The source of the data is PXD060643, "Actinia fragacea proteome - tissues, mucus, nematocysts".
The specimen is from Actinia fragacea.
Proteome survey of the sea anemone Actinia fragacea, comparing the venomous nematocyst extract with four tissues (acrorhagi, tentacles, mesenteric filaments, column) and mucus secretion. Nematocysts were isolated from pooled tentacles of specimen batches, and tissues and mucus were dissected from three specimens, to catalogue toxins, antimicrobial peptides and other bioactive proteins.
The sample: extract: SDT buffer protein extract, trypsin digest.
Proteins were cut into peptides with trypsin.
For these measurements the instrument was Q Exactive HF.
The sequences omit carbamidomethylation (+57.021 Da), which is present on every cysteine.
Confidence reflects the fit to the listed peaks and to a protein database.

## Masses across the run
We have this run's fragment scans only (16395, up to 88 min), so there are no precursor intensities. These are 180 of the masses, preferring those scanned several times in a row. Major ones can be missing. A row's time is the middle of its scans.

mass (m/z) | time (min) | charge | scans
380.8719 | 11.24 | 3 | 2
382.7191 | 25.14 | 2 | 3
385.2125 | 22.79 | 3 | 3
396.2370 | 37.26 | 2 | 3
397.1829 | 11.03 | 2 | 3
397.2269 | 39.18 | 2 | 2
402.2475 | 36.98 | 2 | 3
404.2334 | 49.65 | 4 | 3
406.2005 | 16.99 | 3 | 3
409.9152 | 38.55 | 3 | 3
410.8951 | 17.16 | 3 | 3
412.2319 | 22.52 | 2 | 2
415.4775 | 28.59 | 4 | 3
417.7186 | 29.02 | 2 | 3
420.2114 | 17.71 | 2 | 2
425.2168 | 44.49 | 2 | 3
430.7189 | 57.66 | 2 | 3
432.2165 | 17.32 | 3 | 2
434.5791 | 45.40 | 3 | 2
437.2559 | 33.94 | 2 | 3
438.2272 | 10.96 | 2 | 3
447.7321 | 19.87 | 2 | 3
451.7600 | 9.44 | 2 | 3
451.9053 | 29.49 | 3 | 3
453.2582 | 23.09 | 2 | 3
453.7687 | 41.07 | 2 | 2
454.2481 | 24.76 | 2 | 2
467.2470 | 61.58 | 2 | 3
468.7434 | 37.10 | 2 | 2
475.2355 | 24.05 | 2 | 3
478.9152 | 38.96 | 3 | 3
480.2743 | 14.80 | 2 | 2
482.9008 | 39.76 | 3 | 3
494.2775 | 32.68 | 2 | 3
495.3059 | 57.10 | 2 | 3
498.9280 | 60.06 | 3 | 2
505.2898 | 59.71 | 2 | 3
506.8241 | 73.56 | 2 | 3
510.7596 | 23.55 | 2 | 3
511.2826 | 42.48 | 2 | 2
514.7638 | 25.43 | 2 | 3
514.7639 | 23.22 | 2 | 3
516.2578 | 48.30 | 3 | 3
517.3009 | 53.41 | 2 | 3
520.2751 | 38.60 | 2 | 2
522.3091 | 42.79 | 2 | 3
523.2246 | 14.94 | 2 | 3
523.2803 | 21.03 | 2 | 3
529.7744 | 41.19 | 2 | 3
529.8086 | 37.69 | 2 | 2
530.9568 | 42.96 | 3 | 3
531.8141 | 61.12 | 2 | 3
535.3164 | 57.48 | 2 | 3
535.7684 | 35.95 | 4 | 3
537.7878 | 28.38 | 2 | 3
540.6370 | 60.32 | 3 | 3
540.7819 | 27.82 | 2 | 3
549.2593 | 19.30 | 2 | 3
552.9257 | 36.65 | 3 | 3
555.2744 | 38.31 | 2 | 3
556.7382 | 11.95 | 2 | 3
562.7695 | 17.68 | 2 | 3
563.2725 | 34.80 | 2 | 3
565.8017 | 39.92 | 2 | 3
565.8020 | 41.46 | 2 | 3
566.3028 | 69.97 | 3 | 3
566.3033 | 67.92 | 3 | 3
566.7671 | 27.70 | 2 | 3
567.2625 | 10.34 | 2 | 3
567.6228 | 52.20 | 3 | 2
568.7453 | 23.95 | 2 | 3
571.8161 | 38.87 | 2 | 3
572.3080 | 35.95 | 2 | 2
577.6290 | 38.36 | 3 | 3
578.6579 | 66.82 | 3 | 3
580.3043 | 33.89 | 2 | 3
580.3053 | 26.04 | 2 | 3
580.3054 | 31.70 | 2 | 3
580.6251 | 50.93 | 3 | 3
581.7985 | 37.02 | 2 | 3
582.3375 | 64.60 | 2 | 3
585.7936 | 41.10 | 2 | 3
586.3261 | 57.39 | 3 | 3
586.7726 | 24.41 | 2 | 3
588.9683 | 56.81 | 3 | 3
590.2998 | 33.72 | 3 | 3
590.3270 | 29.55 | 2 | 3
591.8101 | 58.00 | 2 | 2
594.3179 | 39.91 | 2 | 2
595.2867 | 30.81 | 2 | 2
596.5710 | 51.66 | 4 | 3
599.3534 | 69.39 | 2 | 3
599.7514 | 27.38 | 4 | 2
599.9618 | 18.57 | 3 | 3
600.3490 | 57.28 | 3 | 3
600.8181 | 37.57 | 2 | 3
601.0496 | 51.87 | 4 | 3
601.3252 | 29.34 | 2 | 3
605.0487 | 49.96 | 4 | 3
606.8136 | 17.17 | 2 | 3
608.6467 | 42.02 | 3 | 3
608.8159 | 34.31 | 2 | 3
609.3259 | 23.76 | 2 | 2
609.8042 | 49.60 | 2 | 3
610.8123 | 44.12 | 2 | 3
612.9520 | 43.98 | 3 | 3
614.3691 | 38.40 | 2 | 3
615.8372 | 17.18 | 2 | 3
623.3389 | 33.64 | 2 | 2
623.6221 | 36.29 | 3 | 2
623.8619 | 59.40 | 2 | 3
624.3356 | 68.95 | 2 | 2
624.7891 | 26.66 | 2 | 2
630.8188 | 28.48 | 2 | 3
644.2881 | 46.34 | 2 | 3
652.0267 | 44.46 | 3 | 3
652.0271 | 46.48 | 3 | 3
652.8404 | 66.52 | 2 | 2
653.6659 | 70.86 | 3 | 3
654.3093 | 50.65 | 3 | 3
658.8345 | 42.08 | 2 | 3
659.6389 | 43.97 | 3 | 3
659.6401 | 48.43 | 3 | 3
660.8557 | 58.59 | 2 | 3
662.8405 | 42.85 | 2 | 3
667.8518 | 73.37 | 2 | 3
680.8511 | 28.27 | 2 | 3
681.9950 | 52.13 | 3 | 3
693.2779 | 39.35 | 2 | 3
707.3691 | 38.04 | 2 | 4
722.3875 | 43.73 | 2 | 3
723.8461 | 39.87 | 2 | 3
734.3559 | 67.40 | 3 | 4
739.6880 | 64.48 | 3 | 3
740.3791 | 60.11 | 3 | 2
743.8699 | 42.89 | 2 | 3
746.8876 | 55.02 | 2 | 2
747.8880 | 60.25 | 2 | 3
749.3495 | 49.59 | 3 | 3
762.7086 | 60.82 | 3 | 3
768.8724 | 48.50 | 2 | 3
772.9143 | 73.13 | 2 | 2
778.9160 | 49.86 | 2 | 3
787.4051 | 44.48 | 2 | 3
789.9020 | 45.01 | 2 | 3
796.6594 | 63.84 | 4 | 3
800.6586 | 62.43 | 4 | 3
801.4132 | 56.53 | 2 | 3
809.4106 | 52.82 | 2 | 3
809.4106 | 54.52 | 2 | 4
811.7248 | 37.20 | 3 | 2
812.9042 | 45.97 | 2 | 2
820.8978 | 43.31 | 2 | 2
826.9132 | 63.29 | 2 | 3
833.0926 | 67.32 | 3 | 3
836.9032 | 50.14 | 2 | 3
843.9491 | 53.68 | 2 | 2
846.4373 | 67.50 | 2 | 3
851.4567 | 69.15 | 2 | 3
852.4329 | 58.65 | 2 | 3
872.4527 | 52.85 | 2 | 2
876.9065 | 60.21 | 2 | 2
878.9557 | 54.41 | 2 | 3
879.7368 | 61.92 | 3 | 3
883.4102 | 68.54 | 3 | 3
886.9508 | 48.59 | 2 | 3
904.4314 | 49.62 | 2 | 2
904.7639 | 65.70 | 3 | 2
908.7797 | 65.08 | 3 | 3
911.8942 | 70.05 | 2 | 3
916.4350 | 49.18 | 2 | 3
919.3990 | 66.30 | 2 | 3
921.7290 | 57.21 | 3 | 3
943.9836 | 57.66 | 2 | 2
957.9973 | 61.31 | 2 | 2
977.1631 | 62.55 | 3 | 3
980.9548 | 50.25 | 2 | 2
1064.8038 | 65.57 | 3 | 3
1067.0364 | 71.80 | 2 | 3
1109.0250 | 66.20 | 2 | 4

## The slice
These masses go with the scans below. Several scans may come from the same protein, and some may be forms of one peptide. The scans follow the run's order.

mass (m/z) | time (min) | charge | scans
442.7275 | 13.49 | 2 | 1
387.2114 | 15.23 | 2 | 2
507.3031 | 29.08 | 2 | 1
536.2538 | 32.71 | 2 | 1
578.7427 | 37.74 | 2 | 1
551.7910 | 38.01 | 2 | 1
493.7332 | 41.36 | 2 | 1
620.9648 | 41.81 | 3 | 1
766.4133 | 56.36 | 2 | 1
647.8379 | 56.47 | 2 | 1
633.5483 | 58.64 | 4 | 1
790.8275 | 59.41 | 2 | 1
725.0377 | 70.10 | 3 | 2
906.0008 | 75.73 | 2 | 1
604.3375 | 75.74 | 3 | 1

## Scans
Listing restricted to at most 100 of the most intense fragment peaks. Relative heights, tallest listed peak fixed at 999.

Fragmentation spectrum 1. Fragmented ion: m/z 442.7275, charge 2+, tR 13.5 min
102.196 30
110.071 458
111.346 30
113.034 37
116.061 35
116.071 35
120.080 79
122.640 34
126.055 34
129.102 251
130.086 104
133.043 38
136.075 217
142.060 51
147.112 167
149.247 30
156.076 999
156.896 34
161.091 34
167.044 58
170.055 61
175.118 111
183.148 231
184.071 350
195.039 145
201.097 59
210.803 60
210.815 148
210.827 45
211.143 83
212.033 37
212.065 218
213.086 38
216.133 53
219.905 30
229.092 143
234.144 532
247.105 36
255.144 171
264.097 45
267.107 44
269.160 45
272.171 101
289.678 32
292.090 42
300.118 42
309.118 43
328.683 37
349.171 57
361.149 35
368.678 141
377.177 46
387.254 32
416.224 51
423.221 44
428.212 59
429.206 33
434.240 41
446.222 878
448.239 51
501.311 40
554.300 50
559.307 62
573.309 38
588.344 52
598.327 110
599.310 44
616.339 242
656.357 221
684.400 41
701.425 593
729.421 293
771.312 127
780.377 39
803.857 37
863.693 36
Matched peaks:
- y1, 147.112
- y2, 234.144
- y3, 349.171
- y4, 446.222
- y5, 559.307
- y6, 656.357
- y6(2+), 328.683
- b2, 229.092
- y1-H2O, 129.102
- y1-NH3, 130.086
- y2-H2O, 216.133
- y4-H2O, 428.212
- b2-NH3, 212.065
- b3-NH3, 309.118
- a2, 201.097
- internal PDS, 300.118
- internal PIPD, 423.221
Call: NNPIPDSK (confidence 0.99)

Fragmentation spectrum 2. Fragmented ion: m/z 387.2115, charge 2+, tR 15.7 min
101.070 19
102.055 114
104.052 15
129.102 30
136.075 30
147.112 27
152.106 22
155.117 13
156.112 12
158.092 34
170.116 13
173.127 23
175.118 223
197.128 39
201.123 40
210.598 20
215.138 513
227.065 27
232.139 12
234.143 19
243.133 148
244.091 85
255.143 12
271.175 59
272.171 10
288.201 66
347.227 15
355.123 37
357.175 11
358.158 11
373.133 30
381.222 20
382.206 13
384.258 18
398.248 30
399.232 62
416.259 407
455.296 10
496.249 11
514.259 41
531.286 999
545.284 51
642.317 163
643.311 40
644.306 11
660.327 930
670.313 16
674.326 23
Matched peaks:
- y1, 175.118
- y2, 288.201
- y4, 416.259
- y5, 531.286
- y6, 660.327
- b2, 243.133
- b3, 358.158
- y1-NH3, 158.092
- y2-NH3, 271.175
- y4-H2O, 398.248
- y4-NH3, 399.232
- y5-NH3, 514.259
- y6-H2O, 642.317
- a2, 215.138
- internal DGA, 244.091
- internal DGAL, 357.175
- internal EDGA, 373.133
- E immonium, 102.055
Call: IEDGALR (confidence 0.99)

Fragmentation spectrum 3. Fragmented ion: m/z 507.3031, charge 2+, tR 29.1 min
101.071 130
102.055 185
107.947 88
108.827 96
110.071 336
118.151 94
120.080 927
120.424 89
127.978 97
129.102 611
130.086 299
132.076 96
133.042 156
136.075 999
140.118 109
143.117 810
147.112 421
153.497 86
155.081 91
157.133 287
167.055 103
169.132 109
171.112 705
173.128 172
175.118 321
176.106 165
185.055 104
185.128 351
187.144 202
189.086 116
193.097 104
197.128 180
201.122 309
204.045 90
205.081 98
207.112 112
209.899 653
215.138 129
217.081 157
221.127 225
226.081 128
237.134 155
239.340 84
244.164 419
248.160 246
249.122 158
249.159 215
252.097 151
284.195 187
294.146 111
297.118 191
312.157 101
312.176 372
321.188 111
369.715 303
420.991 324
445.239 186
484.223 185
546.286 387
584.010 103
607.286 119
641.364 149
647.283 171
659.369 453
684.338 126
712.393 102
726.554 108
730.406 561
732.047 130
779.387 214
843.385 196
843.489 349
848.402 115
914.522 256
Matched peaks:
- y1, 147.112
- y2, 244.164
- y4, 445.239
- y5, 546.286
- y6, 659.369
- y7, 730.406
- y8, 843.489
- y9, 914.522
- b2, 171.112
- b3, 284.195
- y1-H2O, 129.102
- y1-NH3, 130.086
- y6-H2O, 641.364
- y7-H2O, 712.393
- a2, 143.117
Call: VALALTSNPK (confidence 0.99)

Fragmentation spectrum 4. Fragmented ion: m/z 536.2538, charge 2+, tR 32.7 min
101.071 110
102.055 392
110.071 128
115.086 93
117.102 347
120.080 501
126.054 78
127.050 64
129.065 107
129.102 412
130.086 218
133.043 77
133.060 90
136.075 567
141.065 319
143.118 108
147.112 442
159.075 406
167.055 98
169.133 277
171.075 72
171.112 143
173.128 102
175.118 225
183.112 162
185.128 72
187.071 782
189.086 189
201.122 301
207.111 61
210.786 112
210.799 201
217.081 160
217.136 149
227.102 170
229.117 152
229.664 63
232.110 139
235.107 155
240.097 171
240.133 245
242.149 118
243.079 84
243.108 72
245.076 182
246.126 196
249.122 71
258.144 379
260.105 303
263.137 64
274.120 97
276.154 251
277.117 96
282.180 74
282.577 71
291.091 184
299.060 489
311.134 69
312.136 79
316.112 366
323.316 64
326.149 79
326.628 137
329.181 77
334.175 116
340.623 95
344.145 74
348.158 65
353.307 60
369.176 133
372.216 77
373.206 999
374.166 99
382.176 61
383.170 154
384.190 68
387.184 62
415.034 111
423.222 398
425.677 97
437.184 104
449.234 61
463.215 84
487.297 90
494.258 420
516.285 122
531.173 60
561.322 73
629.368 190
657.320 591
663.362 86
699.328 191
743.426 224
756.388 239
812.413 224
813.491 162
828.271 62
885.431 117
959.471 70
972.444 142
Matched peaks:
- y1, 147.112
- y2, 276.154
- y3, 423.222
- y4, 494.258
- y5, 657.320
- y6, 756.388
- y7, 885.431
- b2, 187.071
- b3, 316.112
- y1-H2O, 129.102
- y1-NH3, 130.086
- y2-H2O, 258.144
- a2, 159.075
- internal VYA, 334.175
- internal DEV, 344.145
- internal YAF, 382.176
- internal EVYA, 463.215
- E immonium, 102.055
- F immonium, 120.080
- Y immonium, 136.075
Call: ADEVYAFEK (confidence 0.99)

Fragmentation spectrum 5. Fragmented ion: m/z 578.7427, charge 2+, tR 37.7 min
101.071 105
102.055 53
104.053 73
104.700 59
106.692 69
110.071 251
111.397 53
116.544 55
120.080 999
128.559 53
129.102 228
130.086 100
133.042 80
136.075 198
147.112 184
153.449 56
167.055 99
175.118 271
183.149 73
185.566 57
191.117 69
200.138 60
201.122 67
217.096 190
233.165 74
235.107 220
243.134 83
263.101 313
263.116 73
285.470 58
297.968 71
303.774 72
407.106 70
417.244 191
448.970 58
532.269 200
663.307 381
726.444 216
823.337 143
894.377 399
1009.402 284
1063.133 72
Matched peaks:
- y1, 175.118
- y3, 417.244
- y4, 532.269
- y5, 663.307
- y6, 823.337
- y7, 894.377
- y8, 1009.402
- b2, 263.101
- a2, 235.107
- internal IE, 243.134
- internal CMD, 407.106
- E immonium, 102.055
- M immonium, 104.053
- F immonium, 120.080
- C(cam) immonium, 133.042
Call: FDACMDIER (confidence 0.99)

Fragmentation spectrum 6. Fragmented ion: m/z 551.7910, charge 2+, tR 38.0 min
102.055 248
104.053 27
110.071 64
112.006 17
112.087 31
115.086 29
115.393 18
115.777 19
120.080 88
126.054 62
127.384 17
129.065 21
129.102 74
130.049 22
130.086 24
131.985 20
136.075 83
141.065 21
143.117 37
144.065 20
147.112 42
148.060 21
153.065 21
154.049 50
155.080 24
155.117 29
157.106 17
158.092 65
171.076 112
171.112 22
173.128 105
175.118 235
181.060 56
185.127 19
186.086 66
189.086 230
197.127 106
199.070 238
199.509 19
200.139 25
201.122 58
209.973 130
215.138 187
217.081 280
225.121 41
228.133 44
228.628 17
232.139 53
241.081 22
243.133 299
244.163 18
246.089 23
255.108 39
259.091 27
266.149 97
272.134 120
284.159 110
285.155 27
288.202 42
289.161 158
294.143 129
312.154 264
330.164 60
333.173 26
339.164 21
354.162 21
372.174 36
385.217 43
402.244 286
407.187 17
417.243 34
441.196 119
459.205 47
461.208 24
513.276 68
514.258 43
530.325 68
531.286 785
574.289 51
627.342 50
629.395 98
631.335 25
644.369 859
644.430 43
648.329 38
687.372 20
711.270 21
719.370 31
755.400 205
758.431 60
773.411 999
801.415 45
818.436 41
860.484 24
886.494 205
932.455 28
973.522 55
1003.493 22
Matched peaks:
- y1, 175.118
- y2, 289.161
- y3, 402.244
- y4, 531.286
- y4(2+), 266.149
- y5, 644.369
- y6, 773.411
- y7, 886.494
- y8, 973.522
- b2, 217.081
- b3, 330.164
- b4, 459.205
- y1-H2O, 157.106
- y1-NH3, 158.092
- y2-NH3, 272.134
- y3-NH3, 385.217
- y4-H2O, 513.276
- y4-NH3, 514.258
- y5-NH3, 627.342
- y6-H2O, 755.400
- b2-H2O, 199.070
- b3-H2O, 312.154
- b4-H2O, 441.196
- a1, 102.055
- a2, 189.086
- internal SI-CO, 173.128
- internal IN-CO, 200.139
- internal SI, 201.122
- internal IE-CO, 215.138
- internal IE-H2O, 225.121
- internal IN, 228.133
- internal IE, 243.133
- internal EIE-H2O, 354.162
- internal EIE, 372.174
- R-NH3 immonium, 112.087
Call: ESIEIEINR (confidence 0.99)

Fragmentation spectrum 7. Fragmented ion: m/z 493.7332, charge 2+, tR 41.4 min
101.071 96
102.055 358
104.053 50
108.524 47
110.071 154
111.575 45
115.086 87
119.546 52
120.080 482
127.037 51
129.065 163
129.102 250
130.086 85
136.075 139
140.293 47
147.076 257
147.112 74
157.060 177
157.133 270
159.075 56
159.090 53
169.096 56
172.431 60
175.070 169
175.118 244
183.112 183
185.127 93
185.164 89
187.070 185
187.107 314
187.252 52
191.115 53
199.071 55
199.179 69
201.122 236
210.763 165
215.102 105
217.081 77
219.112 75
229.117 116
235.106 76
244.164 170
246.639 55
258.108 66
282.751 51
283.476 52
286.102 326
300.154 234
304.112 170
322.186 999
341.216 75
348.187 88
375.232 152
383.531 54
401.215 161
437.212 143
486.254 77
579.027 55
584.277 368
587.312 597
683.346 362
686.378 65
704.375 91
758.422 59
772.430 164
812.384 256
Matched peaks:
- y1, 175.118
- y2, 322.186
- y3, 437.212
- y4, 584.277
- y5, 683.346
- y6, 812.384
- b2, 175.070
- b3, 304.112
- b2-H2O, 157.060
- b3-H2O, 286.102
- a2, 147.076
- E immonium, 102.055
- F immonium, 120.080
Call: SSEVFDFR (confidence 0.99)

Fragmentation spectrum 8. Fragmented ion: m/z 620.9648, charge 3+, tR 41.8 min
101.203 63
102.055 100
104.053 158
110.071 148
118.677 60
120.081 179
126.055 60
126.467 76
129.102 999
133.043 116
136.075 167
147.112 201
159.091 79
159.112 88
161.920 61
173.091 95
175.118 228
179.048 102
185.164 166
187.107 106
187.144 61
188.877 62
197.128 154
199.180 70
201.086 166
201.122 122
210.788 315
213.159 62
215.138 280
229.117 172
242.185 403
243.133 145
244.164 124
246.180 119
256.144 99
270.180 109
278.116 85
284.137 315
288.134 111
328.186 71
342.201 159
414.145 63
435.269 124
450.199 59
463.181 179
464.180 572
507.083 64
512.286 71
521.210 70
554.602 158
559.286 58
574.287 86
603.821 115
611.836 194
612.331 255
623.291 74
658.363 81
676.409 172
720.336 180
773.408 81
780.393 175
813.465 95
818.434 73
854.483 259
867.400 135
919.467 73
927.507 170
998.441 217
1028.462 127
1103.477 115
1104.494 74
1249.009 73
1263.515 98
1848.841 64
Matched peaks: nothing assigned
Call: no peptide assigned

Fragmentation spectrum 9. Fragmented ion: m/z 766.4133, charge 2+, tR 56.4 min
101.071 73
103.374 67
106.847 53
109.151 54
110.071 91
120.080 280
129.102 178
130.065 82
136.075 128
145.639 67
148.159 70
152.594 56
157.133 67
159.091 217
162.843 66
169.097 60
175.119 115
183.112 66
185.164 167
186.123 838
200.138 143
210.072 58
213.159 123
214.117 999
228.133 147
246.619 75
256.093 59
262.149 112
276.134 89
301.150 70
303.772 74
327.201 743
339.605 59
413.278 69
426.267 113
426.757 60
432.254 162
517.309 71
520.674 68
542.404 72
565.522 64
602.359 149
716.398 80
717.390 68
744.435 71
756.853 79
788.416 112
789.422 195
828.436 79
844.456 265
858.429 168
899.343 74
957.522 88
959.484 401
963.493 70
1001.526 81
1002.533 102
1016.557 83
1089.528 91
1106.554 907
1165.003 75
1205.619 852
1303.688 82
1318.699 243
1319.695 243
Matched peaks:
- y1, 175.119
- y2, 262.149
- y4, 432.254
- y6, 602.359
- y7, 716.398
- y8, 844.456
- y9, 959.484
- y10, 1106.554
- y11, 1205.619
- y12, 1318.699
- b2, 214.117
- b3, 327.201
- b4, 426.267
- y10-NH3, 1089.528
- a2, 186.123
- internal VI-CO, 185.164
- internal VI, 213.159
- internal GIG, 228.133
- Q immonium, 101.071
- F immonium, 120.080
- y12+i, 1319.695
Call: NVIVFDQNGIGISR (confidence 0.99)

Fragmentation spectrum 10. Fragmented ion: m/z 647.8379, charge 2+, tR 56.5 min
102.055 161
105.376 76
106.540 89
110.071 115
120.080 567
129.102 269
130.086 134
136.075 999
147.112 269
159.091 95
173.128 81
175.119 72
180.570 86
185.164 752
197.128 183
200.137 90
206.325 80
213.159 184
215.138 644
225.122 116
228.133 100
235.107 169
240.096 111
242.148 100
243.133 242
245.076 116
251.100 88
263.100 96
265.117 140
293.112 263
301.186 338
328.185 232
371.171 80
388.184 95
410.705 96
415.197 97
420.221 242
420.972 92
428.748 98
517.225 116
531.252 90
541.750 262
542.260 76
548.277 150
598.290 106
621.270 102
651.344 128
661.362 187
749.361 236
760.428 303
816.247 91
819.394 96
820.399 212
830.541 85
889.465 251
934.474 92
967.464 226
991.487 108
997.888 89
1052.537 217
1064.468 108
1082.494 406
Matched peaks:
- y1, 147.112
- y3, 420.221
- y4, 548.277
- y5, 661.362
- y6, 760.428
- y7, 889.465
- y8, 1052.537
- b2, 243.133
- y1-H2O, 129.102
- y1-NH3, 130.086
- y4-NH3, 531.252
- b2-H2O, 225.122
- b3-H2O, 388.184
- b4-H2O, 517.225
- a1, 102.055
- a2, 215.138
- Y immonium, 136.075
- W immonium, 159.091
Call: ELYEVIQWSK (confidence 0.99)

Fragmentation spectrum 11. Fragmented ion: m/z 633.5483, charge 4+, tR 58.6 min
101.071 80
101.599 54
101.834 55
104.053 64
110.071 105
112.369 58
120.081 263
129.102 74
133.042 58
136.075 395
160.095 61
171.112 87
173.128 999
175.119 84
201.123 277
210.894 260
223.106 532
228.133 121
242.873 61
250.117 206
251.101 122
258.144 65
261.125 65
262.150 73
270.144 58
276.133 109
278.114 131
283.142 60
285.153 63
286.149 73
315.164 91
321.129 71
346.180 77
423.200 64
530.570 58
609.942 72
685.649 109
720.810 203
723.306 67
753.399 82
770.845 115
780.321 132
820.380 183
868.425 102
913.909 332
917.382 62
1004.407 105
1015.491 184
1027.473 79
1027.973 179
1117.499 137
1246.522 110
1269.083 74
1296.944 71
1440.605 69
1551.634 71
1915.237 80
Matched peaks:
- y1, 175.119
- y3, 346.180
- y6, 723.306
- y7, 780.321
- y8, 917.382
- y9, 1004.407
- y10, 1117.499
- y11, 1246.522
- y13, 1440.605
- y13(2+), 720.810
- y17(2+), 913.909
- y20(2+), 1027.473
- b2, 201.123
- b3, 315.164
- a2, 173.128
- internal GI, 171.112
- internal LN, 228.133
- internal NY-CO, 250.117
- internal NY, 278.114
- internal GGIG, 285.153
- M immonium, 104.053
- H immonium, 110.071
- F immonium, 120.081
- Y immonium, 136.075
- y20(2+)+i, 1027.973
Call: SLNYGGIGMVVGHEISHGFDDNGR (confidence 0.99)

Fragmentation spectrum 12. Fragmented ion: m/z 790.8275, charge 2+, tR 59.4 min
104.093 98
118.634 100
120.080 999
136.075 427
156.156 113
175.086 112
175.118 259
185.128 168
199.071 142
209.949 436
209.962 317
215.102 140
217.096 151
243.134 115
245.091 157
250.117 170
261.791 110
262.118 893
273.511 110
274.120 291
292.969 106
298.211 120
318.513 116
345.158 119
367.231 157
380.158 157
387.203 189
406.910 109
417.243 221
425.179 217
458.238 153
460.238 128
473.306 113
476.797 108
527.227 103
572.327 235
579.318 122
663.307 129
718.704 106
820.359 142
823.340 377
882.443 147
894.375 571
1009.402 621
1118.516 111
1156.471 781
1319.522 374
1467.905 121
Relative to scan 5, this peptide measures about 424.17 Da heavier. Recurring here: that scan's y1, y3, y5, y6, y7 and y8.
Matched peaks:
- y1, 175.118
- y3, 417.243
- y5, 663.307
- y6, 823.340
- y7, 894.375
- y8, 1009.402
- y9, 1156.471
- y10, 1319.522
- b2, 262.118
- b3, 425.179
- b2-NH3, 245.091
- internal IE, 243.134
- F immonium, 120.080
- Y immonium, 136.075
Call: FNYFDACMDIER (confidence 0.99)

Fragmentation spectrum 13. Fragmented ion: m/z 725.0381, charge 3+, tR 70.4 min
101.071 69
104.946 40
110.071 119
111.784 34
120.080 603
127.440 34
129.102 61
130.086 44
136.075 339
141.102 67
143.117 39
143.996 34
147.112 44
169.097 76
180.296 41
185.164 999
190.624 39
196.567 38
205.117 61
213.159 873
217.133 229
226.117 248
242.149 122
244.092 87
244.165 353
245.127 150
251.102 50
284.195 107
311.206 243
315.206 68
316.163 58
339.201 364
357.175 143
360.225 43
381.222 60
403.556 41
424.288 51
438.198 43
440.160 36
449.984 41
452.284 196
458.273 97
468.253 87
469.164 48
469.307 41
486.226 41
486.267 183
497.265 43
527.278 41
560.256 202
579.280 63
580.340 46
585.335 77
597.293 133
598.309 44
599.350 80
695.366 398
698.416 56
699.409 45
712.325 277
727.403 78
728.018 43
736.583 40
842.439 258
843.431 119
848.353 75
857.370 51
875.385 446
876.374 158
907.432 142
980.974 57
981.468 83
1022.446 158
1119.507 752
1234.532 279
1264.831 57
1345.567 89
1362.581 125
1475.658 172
Matched peaks:
- y1, 147.112
- y2, 244.165
- y3, 381.222
- y4, 468.253
- y5, 597.293
- y6, 712.325
- y7, 875.385
- y7(2+), 438.198
- y8, 1022.446
- y9, 1119.507
- y9(2+), 560.256
- y10, 1234.532
- y11, 1362.581
- y12, 1475.658
- y16(2+), 907.432
- y17(2+), 980.974
- b2, 213.159
- b3, 360.225
- b6, 585.335
- b7, 698.416
- y1-H2O, 129.102
- y1-NH3, 130.086
- y4-NH3(2+), 226.117
- y5-H2O, 579.280
- y7-H2O, 857.370
- y11-NH3, 1345.567
- a2, 185.164
- internal PA-CO, 141.102
- internal PA, 169.097
- internal FP-CO, 217.133
- internal LQ, 242.149
- internal QD, 244.092
- internal FP, 245.127
- internal GIL, 284.195
- internal FPA, 316.163
- internal PAGI, 339.201
- internal LQD, 357.175
- internal PAGIL, 452.284
- internal DESH, 469.164
- internal PAGILQ, 580.340
- Q immonium, 101.071
- H immonium, 110.071
- F immonium, 120.080
- Y immonium, 136.075
- y17(2+)+i, 981.468
Call: IVFPAGILQDPFYDESHPK (confidence 0.99)

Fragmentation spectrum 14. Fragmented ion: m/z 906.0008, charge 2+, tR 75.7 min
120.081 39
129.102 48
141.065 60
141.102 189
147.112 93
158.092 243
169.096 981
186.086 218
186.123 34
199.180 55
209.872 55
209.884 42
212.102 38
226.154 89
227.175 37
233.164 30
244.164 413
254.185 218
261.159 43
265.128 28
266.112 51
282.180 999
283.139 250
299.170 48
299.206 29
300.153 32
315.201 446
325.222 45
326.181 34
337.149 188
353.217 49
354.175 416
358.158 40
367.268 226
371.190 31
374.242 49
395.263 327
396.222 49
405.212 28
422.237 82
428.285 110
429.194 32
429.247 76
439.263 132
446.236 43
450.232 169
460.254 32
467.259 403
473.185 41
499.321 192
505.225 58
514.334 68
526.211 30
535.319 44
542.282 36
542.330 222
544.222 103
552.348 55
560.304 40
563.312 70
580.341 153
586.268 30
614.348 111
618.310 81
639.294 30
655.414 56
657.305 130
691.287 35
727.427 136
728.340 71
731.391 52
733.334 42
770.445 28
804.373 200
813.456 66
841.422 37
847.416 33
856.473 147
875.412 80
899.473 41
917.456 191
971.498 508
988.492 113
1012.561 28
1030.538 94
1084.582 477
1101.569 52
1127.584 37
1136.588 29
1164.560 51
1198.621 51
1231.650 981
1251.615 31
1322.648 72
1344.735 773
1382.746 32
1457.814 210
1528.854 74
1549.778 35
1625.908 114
Matched peaks:
- y1, 147.112
- y2, 244.164
- y3, 315.201
- y4, 428.285
- y5, 499.321
- y6, 614.348
- y7, 727.427
- y8, 856.473
- y9, 971.498
- y11, 1231.650
- y12, 1344.735
- y13, 1457.814
- y14, 1528.854
- y15, 1625.908
- y15(2+), 813.456
- b2, 186.086
- b3, 283.139
- b4, 354.175
- b5, 467.259
- b6, 580.341
- y1-H2O, 129.102
- y2-H2O, 226.154
- b3-H2O, 265.128
- b3-NH3, 266.112
- b4-NH3, 337.149
- b5-NH3, 450.232
- b6-NH3, 563.312
- a2, 158.092
- a4, 326.181
- a5, 439.263
- a6, 552.348
- internal AP-CO, 141.102
- internal AP, 169.096
- internal II-CO, 199.180
- internal II, 227.175
- internal IF-CO, 233.164
- internal IF, 261.159
- internal PAI, 282.180
- internal IDA, 300.153
- internal APAI, 353.217
- internal IDE, 358.158
- internal DAIA, 371.190
- internal IIF, 374.242
- internal PAII, 395.263
- internal EIDA, 429.194
- internal DEID, 473.185
- internal FIDE, 505.225
- internal PAIIF, 542.330
- internal PAIIFI, 655.414
- F immonium, 120.081
Call: NAPAIIFIDEIDAIAPK (confidence 0.99)

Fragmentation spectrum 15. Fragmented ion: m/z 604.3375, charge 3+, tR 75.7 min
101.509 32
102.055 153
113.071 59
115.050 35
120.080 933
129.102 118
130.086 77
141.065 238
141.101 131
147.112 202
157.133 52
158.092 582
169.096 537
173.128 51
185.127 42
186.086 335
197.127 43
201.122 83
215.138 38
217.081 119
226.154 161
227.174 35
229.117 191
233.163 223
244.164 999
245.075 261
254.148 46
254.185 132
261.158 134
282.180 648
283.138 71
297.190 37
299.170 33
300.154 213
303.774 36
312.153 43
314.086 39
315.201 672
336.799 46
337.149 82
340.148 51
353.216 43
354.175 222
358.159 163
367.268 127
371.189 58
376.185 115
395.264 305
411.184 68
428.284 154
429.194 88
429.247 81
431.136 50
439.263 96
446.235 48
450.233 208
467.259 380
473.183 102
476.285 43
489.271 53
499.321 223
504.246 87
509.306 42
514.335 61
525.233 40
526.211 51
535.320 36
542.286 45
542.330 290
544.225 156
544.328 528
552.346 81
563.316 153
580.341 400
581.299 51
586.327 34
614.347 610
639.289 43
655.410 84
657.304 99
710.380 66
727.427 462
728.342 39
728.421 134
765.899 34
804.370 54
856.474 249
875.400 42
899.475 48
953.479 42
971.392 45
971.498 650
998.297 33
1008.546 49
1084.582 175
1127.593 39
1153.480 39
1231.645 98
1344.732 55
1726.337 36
The same neutral mass as scan 14, at another charge and at about the same time. The peaks in common include scan 14's y4, y5, y6, y7, y8, y9, y11 and y12.
Matched peaks:
- y1, 147.112
- y2, 244.164
- y3, 315.201
- y4, 428.284
- y5, 499.321
- y6, 614.347
- y7, 727.427
- y8, 856.474
- y9, 971.498
- y11, 1231.645
- y12, 1344.732
- b2, 186.086
- b3, 283.138
- b4, 354.175
- b5, 467.259
- b6, 580.341
- y1-H2O, 129.102
- y1-NH3, 130.086
- y2-H2O, 226.154
- y3-H2O, 297.190
- b4-NH3, 337.149
- b5-NH3, 450.233
- b6-NH3, 563.316
- b7-NH3, 710.380
- a2, 158.092
- a5, 439.263
- a6, 552.346
- internal AP-CO, 141.101
- internal AI-CO, 157.133
- internal AP, 169.096
- internal AI, 185.127
- internal ID-CO, 201.122
- internal DE-CO, 217.081
- internal II, 227.174
- internal ID, 229.117
- internal IF-CO, 233.163
- internal DE, 245.075
- internal IF, 261.158
- internal PAI, 282.180
- internal IDA, 300.154
- internal IDE-H2O, 340.148
- internal APAI, 353.216
- internal IDE, 358.159
- internal DAIA, 371.189
- internal FID, 376.185
- internal PAII, 395.264
- internal EIDA, 429.194
- internal DEID, 473.183
- internal IFID, 489.271
- internal PAIIF, 542.330
- internal PAIIFI, 655.410
- E immonium, 102.055
- F immonium, 120.080
Call: NAPAIIFIDEIDAIAPK (confidence 0.99)

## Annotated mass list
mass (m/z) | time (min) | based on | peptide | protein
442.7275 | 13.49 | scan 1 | NNPIPDSK | Endothelin-converting enzyme homolog isoform X1 (A0A6P8IYD3)
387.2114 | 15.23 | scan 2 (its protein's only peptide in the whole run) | IEDGALR | Transmembrane protein 214-A-like (A0A6P8IUR7) (rests on one peptide)
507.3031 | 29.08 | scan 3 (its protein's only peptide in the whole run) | VALALTSNPK | F-actin-uncapping protein LRRC16A-like isoform X1 (A0A6P8I388) (rests on one peptide)
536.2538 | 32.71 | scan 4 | ADEVYAFEK | Endothelin-converting enzyme homolog isoform X1 (A0A6P8IYD3)
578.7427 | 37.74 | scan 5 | FDACMDIER | Endothelin-converting enzyme homolog isoform X1 (A0A6P8IYD3)
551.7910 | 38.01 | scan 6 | ESIEIEINR | vesicle-fusing ATPase (A0A6P8IMB3)
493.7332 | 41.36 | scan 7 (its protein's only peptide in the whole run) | SSEVFDFR | Glutathione hydrolase 1 proenzyme-like (A0A6P8H4U7) (rests on one peptide)
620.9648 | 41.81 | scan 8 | not assigned | -
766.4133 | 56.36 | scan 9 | NVIVFDQNGIGISR | Endothelin-converting enzyme homolog isoform X1 (A0A6P8IYD3)
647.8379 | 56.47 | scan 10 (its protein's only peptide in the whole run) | ELYEVIQWSK | Steroid hormone receptor ERR2-like (A0A6P8I7Y4) (rests on one peptide)
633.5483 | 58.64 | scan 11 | SLNYGGIGMVVGHEISHGFDDNGR | Endothelin-converting enzyme homolog isoform X1 (A0A6P8IYD3)
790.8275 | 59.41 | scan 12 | FNYFDACMDIER | Endothelin-converting enzyme homolog isoform X1 (A0A6P8IYD3)
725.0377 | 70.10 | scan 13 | IVFPAGILQDPFYDESHPK | Endothelin-converting enzyme homolog isoform X1 (A0A6P8IYD3)
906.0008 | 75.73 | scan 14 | NAPAIIFIDEIDAIAPK | vesicle-fusing ATPase (A0A6P8IMB3)
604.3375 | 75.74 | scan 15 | NAPAIIFIDEIDAIAPK | vesicle-fusing ATPase (A0A6P8IMB3)

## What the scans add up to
- Scans 1, 4, 5, 9, 11, 12 and 13: 7 peptides of Endothelin-converting enzyme homolog isoform X1 (LOC116305239, A0A6P8IYD3, Actinia tenebrosa). These scans cover residues 145-152, 192-203, 267-280, 318-326 and 593-635 of its 788 residues.
- Scans 6, 14 and 15: 2 peptides of vesicle-fusing ATPase (LOC116302752, A0A6P8IMB3, Actinia tenebrosa). These scans cover residues 291-307 and 696-704 of its 806 residues.